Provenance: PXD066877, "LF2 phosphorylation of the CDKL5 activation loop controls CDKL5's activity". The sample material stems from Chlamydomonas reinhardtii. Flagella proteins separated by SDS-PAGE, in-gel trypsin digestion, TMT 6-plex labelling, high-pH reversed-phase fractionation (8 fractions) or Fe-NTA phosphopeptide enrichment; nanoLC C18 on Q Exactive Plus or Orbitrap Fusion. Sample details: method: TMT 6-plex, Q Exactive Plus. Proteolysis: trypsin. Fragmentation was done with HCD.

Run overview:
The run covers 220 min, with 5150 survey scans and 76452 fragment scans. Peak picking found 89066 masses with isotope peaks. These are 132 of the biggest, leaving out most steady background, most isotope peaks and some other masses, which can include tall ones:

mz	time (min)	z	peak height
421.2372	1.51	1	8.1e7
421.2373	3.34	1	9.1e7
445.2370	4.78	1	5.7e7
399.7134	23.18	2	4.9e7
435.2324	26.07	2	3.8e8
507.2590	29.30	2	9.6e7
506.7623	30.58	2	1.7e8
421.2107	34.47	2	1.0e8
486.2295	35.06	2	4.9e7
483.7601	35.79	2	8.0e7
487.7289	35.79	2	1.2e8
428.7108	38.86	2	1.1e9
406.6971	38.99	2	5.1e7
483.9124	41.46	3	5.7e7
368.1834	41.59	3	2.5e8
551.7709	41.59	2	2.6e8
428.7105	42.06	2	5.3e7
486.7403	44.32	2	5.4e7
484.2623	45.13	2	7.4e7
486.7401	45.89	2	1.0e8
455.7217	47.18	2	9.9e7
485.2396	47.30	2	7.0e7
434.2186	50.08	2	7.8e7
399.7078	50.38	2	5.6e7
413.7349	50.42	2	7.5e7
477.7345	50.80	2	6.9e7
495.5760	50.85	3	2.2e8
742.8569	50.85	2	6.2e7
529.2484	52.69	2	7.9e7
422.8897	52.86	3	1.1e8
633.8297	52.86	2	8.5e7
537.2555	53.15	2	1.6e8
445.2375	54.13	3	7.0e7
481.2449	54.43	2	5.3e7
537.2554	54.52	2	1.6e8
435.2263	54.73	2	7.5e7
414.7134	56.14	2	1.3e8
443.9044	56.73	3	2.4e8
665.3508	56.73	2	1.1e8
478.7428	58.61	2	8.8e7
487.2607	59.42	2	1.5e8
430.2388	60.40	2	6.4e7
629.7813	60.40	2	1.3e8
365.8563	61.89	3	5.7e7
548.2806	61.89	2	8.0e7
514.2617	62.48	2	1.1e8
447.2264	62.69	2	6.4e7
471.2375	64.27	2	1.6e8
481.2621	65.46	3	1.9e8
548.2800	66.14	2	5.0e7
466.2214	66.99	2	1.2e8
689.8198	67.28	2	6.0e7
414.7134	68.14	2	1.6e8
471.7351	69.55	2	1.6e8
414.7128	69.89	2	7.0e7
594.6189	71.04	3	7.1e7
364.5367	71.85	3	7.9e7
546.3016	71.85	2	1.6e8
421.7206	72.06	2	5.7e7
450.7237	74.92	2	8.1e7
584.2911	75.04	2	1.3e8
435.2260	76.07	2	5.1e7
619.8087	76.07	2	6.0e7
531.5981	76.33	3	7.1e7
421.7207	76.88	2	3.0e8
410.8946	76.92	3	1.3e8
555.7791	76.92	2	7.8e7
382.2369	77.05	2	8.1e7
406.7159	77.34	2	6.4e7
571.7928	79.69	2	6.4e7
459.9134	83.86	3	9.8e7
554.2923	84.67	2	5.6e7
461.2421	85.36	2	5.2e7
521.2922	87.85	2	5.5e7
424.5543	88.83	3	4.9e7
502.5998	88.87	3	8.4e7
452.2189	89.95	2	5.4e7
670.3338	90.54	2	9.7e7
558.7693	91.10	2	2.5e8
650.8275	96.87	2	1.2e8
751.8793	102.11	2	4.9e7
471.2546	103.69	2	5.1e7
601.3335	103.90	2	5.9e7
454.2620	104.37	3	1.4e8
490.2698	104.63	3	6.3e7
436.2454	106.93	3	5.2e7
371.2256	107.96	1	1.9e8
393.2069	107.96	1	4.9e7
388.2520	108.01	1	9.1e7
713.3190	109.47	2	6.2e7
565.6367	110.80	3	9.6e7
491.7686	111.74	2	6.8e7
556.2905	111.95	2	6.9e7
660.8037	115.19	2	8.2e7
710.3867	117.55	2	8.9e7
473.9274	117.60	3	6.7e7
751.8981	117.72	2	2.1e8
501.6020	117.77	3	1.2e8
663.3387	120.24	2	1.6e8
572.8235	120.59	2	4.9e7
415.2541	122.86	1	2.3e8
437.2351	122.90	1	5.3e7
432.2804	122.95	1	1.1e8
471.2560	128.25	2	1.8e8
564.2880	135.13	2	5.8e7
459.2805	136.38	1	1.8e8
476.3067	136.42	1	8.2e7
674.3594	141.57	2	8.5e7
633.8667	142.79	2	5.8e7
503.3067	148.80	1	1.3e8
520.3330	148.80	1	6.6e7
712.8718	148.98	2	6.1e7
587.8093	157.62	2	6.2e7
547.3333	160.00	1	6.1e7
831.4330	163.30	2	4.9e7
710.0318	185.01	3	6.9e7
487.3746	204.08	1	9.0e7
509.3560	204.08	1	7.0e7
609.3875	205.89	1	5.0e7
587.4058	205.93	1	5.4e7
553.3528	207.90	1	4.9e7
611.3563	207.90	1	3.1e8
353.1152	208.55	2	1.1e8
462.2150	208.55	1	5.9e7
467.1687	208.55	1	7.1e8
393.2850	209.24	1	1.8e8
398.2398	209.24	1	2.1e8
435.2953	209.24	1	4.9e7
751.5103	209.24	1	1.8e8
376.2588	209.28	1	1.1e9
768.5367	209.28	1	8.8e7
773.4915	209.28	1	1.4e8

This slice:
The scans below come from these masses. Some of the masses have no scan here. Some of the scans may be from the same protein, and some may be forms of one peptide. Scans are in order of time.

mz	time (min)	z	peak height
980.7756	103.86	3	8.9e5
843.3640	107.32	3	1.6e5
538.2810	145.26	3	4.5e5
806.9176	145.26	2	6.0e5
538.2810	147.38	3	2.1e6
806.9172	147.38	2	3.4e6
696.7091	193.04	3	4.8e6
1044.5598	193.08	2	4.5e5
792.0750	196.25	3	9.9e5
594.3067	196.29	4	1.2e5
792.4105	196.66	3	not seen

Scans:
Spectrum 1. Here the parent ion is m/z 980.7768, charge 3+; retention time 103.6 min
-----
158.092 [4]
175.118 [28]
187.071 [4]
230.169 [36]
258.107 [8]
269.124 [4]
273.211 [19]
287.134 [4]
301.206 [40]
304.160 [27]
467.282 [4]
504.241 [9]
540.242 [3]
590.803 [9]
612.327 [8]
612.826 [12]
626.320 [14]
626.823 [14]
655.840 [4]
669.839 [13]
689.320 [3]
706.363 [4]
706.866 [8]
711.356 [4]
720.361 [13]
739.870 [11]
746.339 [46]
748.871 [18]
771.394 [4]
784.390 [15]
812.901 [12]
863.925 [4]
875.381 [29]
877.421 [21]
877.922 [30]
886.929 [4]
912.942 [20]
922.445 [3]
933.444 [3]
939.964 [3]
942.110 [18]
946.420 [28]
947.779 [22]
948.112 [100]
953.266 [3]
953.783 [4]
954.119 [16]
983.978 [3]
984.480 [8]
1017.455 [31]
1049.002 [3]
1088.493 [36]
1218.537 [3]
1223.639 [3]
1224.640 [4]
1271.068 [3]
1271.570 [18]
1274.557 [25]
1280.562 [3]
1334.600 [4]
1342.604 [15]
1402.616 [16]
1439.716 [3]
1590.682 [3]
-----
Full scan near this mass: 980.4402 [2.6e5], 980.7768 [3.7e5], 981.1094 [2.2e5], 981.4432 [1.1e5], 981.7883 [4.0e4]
Possible identities:
#1 [+229.1629]-APS[+79.9663]RTGGGGGGGGASTGAGEAAAEGGQAEER isolated at M+1 | likely, 75%
#2 [+229.1629]-APSRT[+79.9663]GGGGGGGGASTGAGEAAAEGGQAEER isolated at M+1 | unlikely, 25%
The peaks do not settle the modification site.
Labelled peaks (top candidate): 175.118 [y1] | 304.160 [y2] | 504.241 [y4] | 689.320 [y6] | 746.339 [y7] | 875.381 [y8] | 946.420 [y9] | 1017.455 [y10] | 1088.493 [y11] | 1274.557 [y13] | 1402.616 [y15] | 1590.682 [y17] | 301.206 [b1] | 1218.537 [b27++] | 158.092 [y1-NH3] | 287.134 [y2-NH3] | 1271.068 [y30-H3PO4++] | 467.282 [b3-H3PO4] | 590.803 [b13-H3PO4++] | 626.320 [b14-H3PO4++] | 669.839 [b15-H3PO4++] | 1439.716 [b16-H3PO4] | 720.361 [b16-H3PO4++] | 748.871 [b17-H3PO4++] | 784.390 [b18-H3PO4++] | 812.901 [b19-H3PO4++] | 877.421 [b20-H3PO4++] | 912.942 [b21-H3PO4++] | 983.978 [b23-H3PO4++] | 273.211 [a1] | 947.779 [p-H3PO4+++] | 187.071 [internal GE] | 258.107 [internal AGE] | 230.169 [cleaved tag] | 626.823 [b14-H3PO4++ 13C] | 877.922 [b20-H3PO4++ 13C] | 948.112 [p-H3PO4+++ 13C] | 984.480 [b23-H3PO4++ 13C] | 1271.570 [y30-H3PO4++ 13C]

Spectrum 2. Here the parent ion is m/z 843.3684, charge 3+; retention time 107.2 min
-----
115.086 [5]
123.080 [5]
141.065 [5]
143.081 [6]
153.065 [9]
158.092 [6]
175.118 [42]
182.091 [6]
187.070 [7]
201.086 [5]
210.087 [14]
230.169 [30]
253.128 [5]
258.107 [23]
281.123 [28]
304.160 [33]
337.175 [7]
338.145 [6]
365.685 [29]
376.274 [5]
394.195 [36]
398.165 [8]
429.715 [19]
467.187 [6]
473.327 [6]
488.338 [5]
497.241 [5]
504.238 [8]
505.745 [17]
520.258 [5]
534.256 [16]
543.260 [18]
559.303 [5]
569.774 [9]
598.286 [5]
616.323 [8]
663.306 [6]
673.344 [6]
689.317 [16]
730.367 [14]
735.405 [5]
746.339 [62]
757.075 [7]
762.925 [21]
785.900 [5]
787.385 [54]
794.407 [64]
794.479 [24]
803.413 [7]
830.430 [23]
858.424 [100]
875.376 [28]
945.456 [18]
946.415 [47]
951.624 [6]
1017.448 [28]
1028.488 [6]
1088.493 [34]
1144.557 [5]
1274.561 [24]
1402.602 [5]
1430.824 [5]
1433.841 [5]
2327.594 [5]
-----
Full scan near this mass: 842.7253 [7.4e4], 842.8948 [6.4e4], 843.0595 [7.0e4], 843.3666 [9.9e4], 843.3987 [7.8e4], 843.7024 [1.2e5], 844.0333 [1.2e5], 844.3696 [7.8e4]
Possible identities:
#1 [+229.1629]-TGGGGGGGGAST[+79.9663]GAGEAAAEGGQAEER | confident, 98%
Labelled peaks: 175.118 [y1] | 304.160 [y2] | 504.238 [y4] | 689.317 [y6] | 746.339 [y7] | 875.376 [y8] | 946.415 [y9] | 1017.448 [y10] | 1088.493 [y11] | 1274.561 [y13] | 1402.602 [y15] | 559.303 [b5] | 616.323 [b6] | 673.344 [b7] | 730.367 [b8] | 787.385 [b9] | 858.424 [b10] | 945.456 [b11] | 158.092 [y1-NH3] | 1028.488 [b12-H3PO4] | 830.430 [a10] | 115.086 [internal AA-CO] | 143.081 [internal AA] | 187.070 [internal GE] | 201.086 [internal EA] | 258.107 [internal AGE] | 230.169 [cleaved tag]

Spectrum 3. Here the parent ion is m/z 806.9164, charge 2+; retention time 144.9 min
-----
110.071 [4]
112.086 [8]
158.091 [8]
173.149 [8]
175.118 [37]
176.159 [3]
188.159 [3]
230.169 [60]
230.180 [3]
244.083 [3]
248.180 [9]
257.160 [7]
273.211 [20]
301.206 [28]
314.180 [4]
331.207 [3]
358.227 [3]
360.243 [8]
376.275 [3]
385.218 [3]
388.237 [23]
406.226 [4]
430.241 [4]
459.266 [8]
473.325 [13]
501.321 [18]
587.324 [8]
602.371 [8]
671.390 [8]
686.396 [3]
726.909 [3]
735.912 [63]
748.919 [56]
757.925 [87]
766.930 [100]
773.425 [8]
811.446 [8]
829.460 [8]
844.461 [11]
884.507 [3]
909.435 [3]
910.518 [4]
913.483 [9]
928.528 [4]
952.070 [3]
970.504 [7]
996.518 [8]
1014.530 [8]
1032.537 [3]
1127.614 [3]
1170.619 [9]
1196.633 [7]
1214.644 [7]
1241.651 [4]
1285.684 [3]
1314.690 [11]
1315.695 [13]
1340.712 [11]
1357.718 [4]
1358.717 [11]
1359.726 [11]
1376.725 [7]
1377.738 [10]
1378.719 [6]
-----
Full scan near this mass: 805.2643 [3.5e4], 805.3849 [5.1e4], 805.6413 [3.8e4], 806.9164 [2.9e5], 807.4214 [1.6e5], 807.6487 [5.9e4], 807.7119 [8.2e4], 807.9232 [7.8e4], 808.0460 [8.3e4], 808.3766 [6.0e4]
Possible identities:
#1 [+229.1629]-ASLTS[+79.9663]ASVQGAGVR | confident, 99%
Labelled peaks: 175.118 [y1] | 331.207 [y3] | 459.266 [y5] | 587.324 [y6] | 686.396 [y7] | 773.425 [y8] | 844.461 [y9] | 301.206 [b1] | 388.237 [b2] | 501.321 [b3] | 602.371 [b4] | 158.091 [y1-NH3] | 257.160 [y2-NH3] | 314.180 [y3-NH3] | 385.218 [y4-NH3] | 913.483 [y10-H3PO4] | 1014.530 [y11-H3PO4] | 1127.614 [y12-H3PO4] | 1214.644 [y13-H3PO4] | 671.390 [b5-H3PO4] | 829.460 [b7-H3PO4] | 928.528 [b8-H3PO4] | 273.211 [a1] | 360.243 [a2] | 473.325 [a3] | 757.925 [p-H3PO4++] | 112.086 [R-NH3 immonium] | 230.169 [cleaved tag]

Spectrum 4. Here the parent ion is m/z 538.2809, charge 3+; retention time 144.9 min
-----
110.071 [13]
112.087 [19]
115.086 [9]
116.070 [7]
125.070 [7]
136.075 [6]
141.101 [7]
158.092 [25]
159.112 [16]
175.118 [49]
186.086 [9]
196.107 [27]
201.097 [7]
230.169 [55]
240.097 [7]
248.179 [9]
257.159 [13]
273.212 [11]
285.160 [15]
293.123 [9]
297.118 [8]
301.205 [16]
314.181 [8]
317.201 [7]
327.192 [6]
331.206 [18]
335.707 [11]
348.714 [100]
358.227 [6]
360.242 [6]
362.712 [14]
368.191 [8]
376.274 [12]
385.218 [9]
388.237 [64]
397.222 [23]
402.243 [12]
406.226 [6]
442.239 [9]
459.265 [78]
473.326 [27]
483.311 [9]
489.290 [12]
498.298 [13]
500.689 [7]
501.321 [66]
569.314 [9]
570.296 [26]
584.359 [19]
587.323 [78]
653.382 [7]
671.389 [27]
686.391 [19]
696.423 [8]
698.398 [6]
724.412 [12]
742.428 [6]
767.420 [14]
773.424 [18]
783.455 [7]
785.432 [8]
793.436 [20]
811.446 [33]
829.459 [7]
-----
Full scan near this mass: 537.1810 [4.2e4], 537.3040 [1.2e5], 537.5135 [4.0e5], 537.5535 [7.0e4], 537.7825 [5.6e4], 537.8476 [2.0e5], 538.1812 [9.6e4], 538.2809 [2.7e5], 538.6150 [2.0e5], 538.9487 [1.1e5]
The same neutral mass as scan 3, at another charge and at about the same time. Recurring here: scan 3's b2, b3, y1, y3, y5, y6, y7 and y8.
Possible identities:
#1 [+229.1629]-ASLTS[+79.9663]ASVQGAGVR | possible, 55%
#2 [+229.1629]-ASLT[+79.9663]SASVQGAGVR | possible, 40%
The peaks do not settle the modification site.
Labelled peaks (top candidate): 175.118 [y1] | 331.206 [y3] | 402.243 [y4] | 459.265 [y5] | 587.323 [y6] | 686.391 [y7] | 773.424 [y8] | 301.205 [b1] | 388.237 [b2] | 501.321 [b3] | 158.092 [y1-NH3] | 257.159 [y2-NH3] | 314.181 [y3-NH3] | 385.218 [y4-NH3] | 442.239 [y5-NH3] | 570.296 [y6-NH3] | 483.311 [b3-H2O] | 584.359 [b4-H2O] | 671.389 [b5-H3PO4] | 742.428 [b6-H3PO4] | 829.459 [b7-H3PO4] | 273.212 [a1] | 360.242 [a2] | 473.326 [a3] | 186.086 [internal QG] | 112.087 [R-NH3 immonium] | 230.169 [cleaved tag]

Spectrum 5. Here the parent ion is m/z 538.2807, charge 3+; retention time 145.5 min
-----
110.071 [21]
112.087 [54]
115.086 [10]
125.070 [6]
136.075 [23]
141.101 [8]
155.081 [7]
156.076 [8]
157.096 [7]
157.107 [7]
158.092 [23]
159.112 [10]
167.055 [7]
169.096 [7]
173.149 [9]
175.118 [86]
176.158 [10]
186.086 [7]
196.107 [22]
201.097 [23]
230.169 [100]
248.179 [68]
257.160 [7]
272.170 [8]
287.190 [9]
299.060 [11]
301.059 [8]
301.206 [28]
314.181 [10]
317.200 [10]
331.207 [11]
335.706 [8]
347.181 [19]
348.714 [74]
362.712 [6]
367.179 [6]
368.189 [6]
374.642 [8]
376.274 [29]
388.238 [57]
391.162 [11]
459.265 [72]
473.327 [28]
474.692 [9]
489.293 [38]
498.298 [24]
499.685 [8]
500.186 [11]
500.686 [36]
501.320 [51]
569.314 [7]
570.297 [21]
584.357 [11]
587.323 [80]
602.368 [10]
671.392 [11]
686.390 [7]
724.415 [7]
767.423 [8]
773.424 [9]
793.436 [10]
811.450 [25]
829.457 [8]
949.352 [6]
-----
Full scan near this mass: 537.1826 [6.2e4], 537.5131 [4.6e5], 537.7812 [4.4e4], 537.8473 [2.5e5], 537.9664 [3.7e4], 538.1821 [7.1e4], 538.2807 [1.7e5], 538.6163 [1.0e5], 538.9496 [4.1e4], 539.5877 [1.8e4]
Same neutral mass as scan 3, in a different charge state. Shared peaks include that scan's b3, b4, y1, y3, y5, y6, y7 and y8.
Possible identities:
#1 [+229.1629]-ASLTS[+79.9663]ASVQGAGVR | probable, 90%
#2 [+229.1629]-ASLTSAS[+79.9663]VQGAGVR | unlikely, 5%
The peaks do not settle the modification site.
Labelled peaks (top candidate): 175.118 [y1] | 331.207 [y3] | 459.265 [y5] | 587.323 [y6] | 686.390 [y7] | 773.424 [y8] | 301.206 [b1] | 388.238 [b2] | 501.320 [b3] | 602.368 [b4] | 157.107 [y1-H2O] | 158.092 [y1-NH3] | 257.160 [y2-NH3] | 314.181 [y3-NH3] | 570.297 [y6-NH3] | 584.357 [b4-H2O] | 671.392 [b5-H3PO4] | 829.457 [b7-H3PO4] | 473.327 [a3] | 186.086 [internal GAG] | 112.087 [R-NH3 immonium] | 230.169 [cleaved tag]

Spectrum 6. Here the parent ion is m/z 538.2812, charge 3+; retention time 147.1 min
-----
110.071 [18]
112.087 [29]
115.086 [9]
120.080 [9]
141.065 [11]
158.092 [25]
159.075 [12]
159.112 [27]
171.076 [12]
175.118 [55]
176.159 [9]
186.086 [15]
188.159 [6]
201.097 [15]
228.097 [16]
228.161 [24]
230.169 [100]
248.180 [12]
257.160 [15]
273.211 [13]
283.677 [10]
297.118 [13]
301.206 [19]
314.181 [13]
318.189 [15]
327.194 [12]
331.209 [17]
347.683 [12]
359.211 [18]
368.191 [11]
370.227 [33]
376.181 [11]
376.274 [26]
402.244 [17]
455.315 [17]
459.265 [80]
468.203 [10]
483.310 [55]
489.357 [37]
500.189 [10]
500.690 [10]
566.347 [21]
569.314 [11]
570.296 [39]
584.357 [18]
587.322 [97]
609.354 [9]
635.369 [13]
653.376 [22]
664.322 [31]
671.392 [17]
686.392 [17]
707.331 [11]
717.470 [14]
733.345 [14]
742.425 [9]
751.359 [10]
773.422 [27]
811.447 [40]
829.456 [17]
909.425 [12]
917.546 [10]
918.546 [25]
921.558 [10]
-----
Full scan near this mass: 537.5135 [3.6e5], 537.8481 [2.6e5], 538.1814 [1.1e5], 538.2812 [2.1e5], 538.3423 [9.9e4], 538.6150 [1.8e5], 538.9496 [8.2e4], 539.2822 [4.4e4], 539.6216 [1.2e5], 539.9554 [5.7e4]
Same precursor as scan 5, but 2 min later. A modification may sit on another residue here, which would move the fragments between the two sites. Recurring here: that scan's b1, y1, y3, y5, y6, y7 and y8.
Possible identities:
#1 [+229.1629]-AS[+79.9663]LTSASVQGAGVR | confident, 99%
Labelled peaks: 175.118 [y1] | 331.209 [y3] | 402.244 [y4] | 459.265 [y5] | 587.322 [y6] | 686.392 [y7] | 773.422 [y8] | 301.206 [b1] | 468.203 [b2] | 158.092 [y1-NH3] | 257.160 [y2-NH3] | 314.181 [y3-NH3] | 570.296 [y6-NH3] | 370.227 [b2-H3PO4] | 483.310 [b3-H3PO4] | 584.357 [b4-H3PO4] | 664.322 [b4-H2O] | 671.392 [b5-H3PO4] | 751.359 [b5-H2O] | 742.425 [b6-H3PO4] | 829.456 [b7-H3PO4] | 909.425 [b7-H2O] | 273.211 [a1] | 141.065 [internal SA-H2O] | 159.075 [internal SA] | 186.086 [internal QG] | 112.087 [R-NH3 immonium] | 230.169 [cleaved tag]

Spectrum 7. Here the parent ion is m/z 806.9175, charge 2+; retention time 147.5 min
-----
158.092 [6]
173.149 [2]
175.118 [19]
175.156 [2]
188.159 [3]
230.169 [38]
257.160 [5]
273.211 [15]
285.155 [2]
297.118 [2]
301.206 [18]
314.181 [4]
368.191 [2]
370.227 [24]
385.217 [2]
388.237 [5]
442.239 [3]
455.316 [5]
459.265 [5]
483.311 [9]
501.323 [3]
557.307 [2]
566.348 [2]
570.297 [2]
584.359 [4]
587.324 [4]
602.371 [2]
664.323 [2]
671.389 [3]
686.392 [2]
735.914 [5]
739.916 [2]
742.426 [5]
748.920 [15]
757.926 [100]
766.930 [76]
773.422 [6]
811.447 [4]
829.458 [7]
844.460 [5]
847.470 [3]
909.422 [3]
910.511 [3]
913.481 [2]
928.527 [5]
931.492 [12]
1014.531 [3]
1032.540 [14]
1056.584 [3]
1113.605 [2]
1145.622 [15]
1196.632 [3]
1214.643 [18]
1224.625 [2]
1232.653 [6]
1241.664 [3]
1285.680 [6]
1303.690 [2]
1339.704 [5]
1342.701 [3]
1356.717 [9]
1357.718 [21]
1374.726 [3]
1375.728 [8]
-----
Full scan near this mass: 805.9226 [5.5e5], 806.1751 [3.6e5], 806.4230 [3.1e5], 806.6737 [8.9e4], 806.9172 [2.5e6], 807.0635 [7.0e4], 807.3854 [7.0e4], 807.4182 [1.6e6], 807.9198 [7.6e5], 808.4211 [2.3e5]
The same neutral mass as scan 5, in a different charge state, but 2 min later. A modification may sit on another residue here, which would move the fragments between the two sites. Recurring here: that scan's b1, y1, y5, y6, y7 and y8.
Possible identities:
#1 [+229.1629]-AS[+79.9663]LTSASVQGAGVR | confident, 98%
Labelled peaks: 175.118 [y1] | 459.265 [y5] | 587.324 [y6] | 686.392 [y7] | 773.422 [y8] | 844.460 [y9] | 931.492 [y10] | 1032.540 [y11] | 1145.622 [y12] | 301.206 [b1] | 158.092 [y1-NH3] | 257.160 [y2-NH3] | 314.181 [y3-NH3] | 385.217 [y4-NH3] | 442.239 [y5-NH3] | 570.297 [y6-NH3] | 913.481 [y10-H2O] | 1014.531 [y11-H2O] | 1214.643 [y13-H3PO4] | 370.227 [b2-H3PO4] | 483.311 [b3-H3PO4] | 584.359 [b4-H3PO4] | 664.323 [b4-H2O] | 671.389 [b5-H3PO4] | 742.426 [b6-H3PO4] | 829.458 [b7-H3PO4] | 909.422 [b7-H2O] | 928.527 [b8-H3PO4] | 1056.584 [b9-H3PO4] | 1113.605 [b10-H3PO4] | 1241.664 [b12-H3PO4] | 273.211 [a1] | 757.926 [p-H3PO4++] | 285.155 [internal VQG] | 230.169 [cleaved tag]

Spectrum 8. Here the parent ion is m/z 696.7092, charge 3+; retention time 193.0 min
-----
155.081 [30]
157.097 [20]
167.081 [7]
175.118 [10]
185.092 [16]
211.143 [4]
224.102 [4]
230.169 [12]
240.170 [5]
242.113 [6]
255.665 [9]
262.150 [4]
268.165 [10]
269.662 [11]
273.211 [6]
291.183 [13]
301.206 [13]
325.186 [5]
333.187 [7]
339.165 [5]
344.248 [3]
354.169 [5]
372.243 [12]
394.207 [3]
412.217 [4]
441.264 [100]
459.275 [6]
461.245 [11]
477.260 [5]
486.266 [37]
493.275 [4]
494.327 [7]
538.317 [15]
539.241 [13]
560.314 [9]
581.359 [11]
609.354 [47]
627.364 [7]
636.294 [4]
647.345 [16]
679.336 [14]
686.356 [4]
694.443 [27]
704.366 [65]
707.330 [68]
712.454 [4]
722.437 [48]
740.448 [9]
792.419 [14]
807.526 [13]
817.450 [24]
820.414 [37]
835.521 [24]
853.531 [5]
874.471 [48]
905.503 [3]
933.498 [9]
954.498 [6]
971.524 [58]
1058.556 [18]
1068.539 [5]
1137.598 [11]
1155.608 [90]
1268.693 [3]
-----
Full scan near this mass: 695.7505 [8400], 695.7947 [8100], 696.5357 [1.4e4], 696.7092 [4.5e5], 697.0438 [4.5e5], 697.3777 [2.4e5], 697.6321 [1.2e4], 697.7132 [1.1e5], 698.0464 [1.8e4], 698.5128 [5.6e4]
Possible identities:
#1 [+229.1629]-AAS[+79.9663]PALLPSPGLGSVQASR | confident, 99%
Labelled peaks: 175.118 [y1] | 262.150 [y2] | 333.187 [y3] | 461.245 [y4] | 560.314 [y5] | 647.345 [y6] | 704.366 [y7] | 817.450 [y8] | 874.471 [y9] | 971.524 [y10] | 486.266 [y10++] | 1058.556 [y11] | 1155.608 [y12] | 1268.693 [y13] | 301.206 [b1] | 372.243 [b2] | 539.241 [b3] | 636.294 [b4] | 707.330 [b5] | 820.414 [b6] | 933.498 [b7] | 686.356 [y7-H2O] | 954.498 [y10-NH3] | 477.260 [y10-H2O++] | 1137.598 [y12-H2O] | 441.264 [b3-H3PO4] | 538.317 [b4-H3PO4] | 609.354 [b5-H3PO4] | 722.437 [b6-H3PO4] | 835.521 [b7-H3PO4] | 273.211 [a1] | 344.248 [a2] | 679.336 [a5] | 792.419 [a6] | 905.503 [a7] | 155.081 [internal PG] | 157.097 [internal PS-CO] | 167.081 [internal PS-H2O] | 185.092 [internal PS] | 211.143 [internal LP] | 224.102 [internal SPG-H2O] | 242.113 [internal SPG] | 268.165 [internal PGL] | 325.186 [internal PGLG] | 339.165 [internal PSPG] | 412.217 [internal PGLGS] | 230.169 [cleaved tag]

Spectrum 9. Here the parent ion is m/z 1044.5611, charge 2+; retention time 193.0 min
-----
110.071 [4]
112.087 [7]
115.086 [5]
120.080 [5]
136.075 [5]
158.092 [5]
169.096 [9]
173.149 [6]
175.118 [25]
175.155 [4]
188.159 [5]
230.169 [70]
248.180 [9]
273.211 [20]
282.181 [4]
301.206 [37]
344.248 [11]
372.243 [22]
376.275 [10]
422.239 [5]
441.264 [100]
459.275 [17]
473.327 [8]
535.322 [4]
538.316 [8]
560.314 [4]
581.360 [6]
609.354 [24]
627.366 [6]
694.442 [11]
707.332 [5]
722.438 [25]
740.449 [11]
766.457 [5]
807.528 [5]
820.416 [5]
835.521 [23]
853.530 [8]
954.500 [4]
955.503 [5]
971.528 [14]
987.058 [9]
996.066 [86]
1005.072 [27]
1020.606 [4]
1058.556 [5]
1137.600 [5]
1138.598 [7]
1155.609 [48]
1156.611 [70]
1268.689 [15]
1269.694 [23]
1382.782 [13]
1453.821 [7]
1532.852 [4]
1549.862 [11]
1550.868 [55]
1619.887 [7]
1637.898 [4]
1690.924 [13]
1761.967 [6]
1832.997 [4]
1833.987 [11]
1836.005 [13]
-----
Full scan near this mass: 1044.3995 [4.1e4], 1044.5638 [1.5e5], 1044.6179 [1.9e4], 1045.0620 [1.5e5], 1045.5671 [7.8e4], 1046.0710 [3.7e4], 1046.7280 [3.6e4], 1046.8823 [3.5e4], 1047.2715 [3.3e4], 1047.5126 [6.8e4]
The same neutral mass as scan 8, in a different charge state and at about the same time. The peaks in common include that scan's b5, b6, y1, y5, y10, y11, y12 and y13.
Possible identities:
#1 [+229.1629]-AAS[+79.9663]PALLPSPGLGSVQASR | confident, 99%
Labelled peaks: 175.118 [y1] | 560.314 [y5] | 971.528 [y10] | 1058.556 [y11] | 1155.609 [y12] | 1268.689 [y13] | 1549.862 [y16] | 301.206 [b1] | 372.243 [b2] | 707.332 [b5] | 820.416 [b6] | 158.092 [y1-NH3] | 954.500 [y10-NH3] | 1137.600 [y12-H2O] | 1532.852 [y16-NH3] | 441.264 [b3-H3PO4] | 538.316 [b4-H3PO4] | 609.354 [b5-H3PO4] | 722.438 [b6-H3PO4] | 835.521 [b7-H3PO4] | 273.211 [a1] | 344.248 [a2] | 169.096 [internal PA] | 282.181 [internal PAL] | 112.087 [R-NH3 immonium] | 230.169 [cleaved tag] | 955.503 [y10-NH3 13C] | 1269.694 [y13 13C]

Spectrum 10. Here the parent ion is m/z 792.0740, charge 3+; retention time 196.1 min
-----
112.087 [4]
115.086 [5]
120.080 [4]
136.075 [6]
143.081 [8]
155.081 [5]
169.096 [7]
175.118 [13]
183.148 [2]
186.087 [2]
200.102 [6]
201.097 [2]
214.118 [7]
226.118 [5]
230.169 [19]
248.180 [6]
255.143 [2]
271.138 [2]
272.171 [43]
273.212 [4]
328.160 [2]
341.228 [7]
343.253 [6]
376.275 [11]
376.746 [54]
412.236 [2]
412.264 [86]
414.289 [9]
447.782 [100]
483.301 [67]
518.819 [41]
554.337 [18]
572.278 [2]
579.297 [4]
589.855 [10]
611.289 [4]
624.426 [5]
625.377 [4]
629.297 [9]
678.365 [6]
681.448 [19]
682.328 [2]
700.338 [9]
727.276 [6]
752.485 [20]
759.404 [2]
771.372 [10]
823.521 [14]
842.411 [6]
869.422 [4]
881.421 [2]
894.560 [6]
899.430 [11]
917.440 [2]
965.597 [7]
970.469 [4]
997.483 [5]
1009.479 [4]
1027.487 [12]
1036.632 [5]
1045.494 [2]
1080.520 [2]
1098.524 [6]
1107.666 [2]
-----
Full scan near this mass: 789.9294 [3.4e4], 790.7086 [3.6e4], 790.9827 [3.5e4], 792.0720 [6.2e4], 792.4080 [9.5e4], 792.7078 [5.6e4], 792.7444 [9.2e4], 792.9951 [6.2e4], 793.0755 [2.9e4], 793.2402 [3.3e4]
Possible identities:
#1 [+229.1629]-LAPLGAAAAAAAAGAGAAAGSGSS[+79.9663]PR | probable, 85%
#2 [+229.1629]-LAPLGAAAAAAAAGAGAAAGS[+79.9663]GSSPR | unlikely, 5%
#3 [+229.1629]-LAPLGAAAAAAAAGAGAAAGSGS[+79.9663]SPR | unlikely, 5%
The peaks do not settle the modification site.
Labelled peaks (top candidate): 175.118 [y1] | 272.171 [y2] | 727.276 [y7] | 343.253 [b1] | 414.289 [b2] | 624.426 [b4] | 681.448 [b5] | 752.485 [b6] | 823.521 [b7] | 894.560 [b8] | 965.597 [b9] | 1036.632 [b10] | 1107.666 [b11] | 255.143 [y2-NH3] | 572.278 [y6-H3PO4] | 629.297 [y7-H3PO4] | 700.338 [y8-H3PO4] | 771.372 [y9-H3PO4] | 842.411 [y10-H3PO4] | 899.430 [y11-H3PO4] | 970.469 [y12-H3PO4] | 1027.487 [y13-H3PO4] | 1098.524 [y14-H3PO4] | 186.087 [internal GAG] | 200.102 [internal GAA] | 214.118 [internal AAA] | 271.138 [internal GAAA] | 112.087 [R-NH3 immonium] | 230.169 [cleaved tag]

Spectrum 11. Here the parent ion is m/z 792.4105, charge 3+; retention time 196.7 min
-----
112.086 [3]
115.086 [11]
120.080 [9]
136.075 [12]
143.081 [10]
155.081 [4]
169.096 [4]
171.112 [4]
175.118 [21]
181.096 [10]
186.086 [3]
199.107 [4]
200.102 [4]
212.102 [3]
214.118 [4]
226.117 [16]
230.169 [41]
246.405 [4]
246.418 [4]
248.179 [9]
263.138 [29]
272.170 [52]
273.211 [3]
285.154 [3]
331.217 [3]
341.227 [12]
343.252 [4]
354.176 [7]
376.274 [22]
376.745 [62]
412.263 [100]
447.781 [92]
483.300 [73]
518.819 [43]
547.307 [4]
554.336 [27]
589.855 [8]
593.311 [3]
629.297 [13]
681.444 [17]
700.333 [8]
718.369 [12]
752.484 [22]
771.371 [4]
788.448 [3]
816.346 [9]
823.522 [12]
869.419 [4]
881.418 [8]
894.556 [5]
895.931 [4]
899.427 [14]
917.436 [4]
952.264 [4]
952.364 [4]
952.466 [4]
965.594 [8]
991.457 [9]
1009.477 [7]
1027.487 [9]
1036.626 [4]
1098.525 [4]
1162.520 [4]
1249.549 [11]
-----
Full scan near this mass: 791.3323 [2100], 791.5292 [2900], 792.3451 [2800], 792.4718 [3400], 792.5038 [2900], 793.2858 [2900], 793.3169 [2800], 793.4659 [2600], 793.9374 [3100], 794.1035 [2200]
Possible identities:
#1 [+229.1629]-LAPLGAAAAAAAAGAGAAAGSGSS[+79.9663]PR isolated at M+1 | likely, 80%
#2 [+229.1629]-LAPLGAAAAAAAAGAGAAAGS[+79.9663]GSSPR isolated at M+1 | unlikely, 10%
#3 [+229.1629]-LAPLGAAAAAAAAGAGAAAGSGS[+79.9663]SPR isolated at M+1 | unlikely, 10%
The peaks do not settle the modification site.
Labelled peaks (top candidate): 175.118 [y1] | 272.170 [y2] | 343.252 [b1] | 681.444 [b5] | 752.484 [b6] | 823.522 [b7] | 894.556 [b8] | 965.594 [b9] | 1036.626 [b10] | 629.297 [y7-H3PO4] | 700.333 [y8-H3PO4] | 771.371 [y9-H3PO4] | 899.427 [y11-H3PO4] | 1027.487 [y13-H3PO4] | 1098.525 [y14-H3PO4] | 186.086 [internal GAG] | 200.102 [internal GAA] | 214.118 [internal AAA] | 285.154 [internal AAAA] | 112.086 [R-NH3 immonium] | 230.169 [cleaved tag]

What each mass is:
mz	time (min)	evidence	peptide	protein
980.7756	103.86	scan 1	[+229.1629]-APS[+79.9663]RTGGGGGGGGASTGAGEAAAEGGQAEER isolated at M+1 (site uncertain)	Uncharacterized protein (A0A2K3CWI5)
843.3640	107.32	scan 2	[+229.1629]-TGGGGGGGGAST[+79.9663]GAGEAAAEGGQAEER	Uncharacterized protein (A0A2K3CWI5)
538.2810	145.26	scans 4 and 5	[+229.1629]-ASLTS[+79.9663]ASVQGAGVR (site uncertain)	Uncharacterized protein (A0A2K3CWI5)
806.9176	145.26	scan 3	[+229.1629]-ASLTS[+79.9663]ASVQGAGVR	Uncharacterized protein (A0A2K3CWI5)
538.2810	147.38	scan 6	[+229.1629]-AS[+79.9663]LTSASVQGAGVR	Uncharacterized protein (A0A2K3CWI5)
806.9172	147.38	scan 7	[+229.1629]-AS[+79.9663]LTSASVQGAGVR	Uncharacterized protein (A0A2K3CWI5)
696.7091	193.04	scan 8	[+229.1629]-AAS[+79.9663]PALLPSPGLGSVQASR	Uncharacterized protein (A0A2K3CWI5)
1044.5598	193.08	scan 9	[+229.1629]-AAS[+79.9663]PALLPSPGLGSVQASR	Uncharacterized protein (A0A2K3CWI5)
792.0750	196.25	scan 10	[+229.1629]-LAPLGAAAAAAAAGAGAAAGSGSS[+79.9663]PR (site uncertain)	Uncharacterized protein (A0A2K3CWI5)
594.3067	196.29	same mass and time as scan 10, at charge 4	[+229.1629]-LAPLGAAAAAAAAGAGAAAGSGSS[+79.9663]PR (site uncertain)	Uncharacterized protein (A0A2K3CWI5)
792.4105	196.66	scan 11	[+229.1629]-LAPLGAAAAAAAAGAGAAAGSGSS[+79.9663]PR isolated at M+1 (site uncertain)	Uncharacterized protein (A0A2K3CWI5)

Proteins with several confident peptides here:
- Scans 1, 2, 3, 4, 5, 6, 7, 8, 9, 10 and 11: 5 peptides of Uncharacterized protein (CHLRE_15g636600v5, A0A2K3CWI5). These scans cover residues 1016-1046, 2343-2368 and 2547-2579 of its 2652 residues.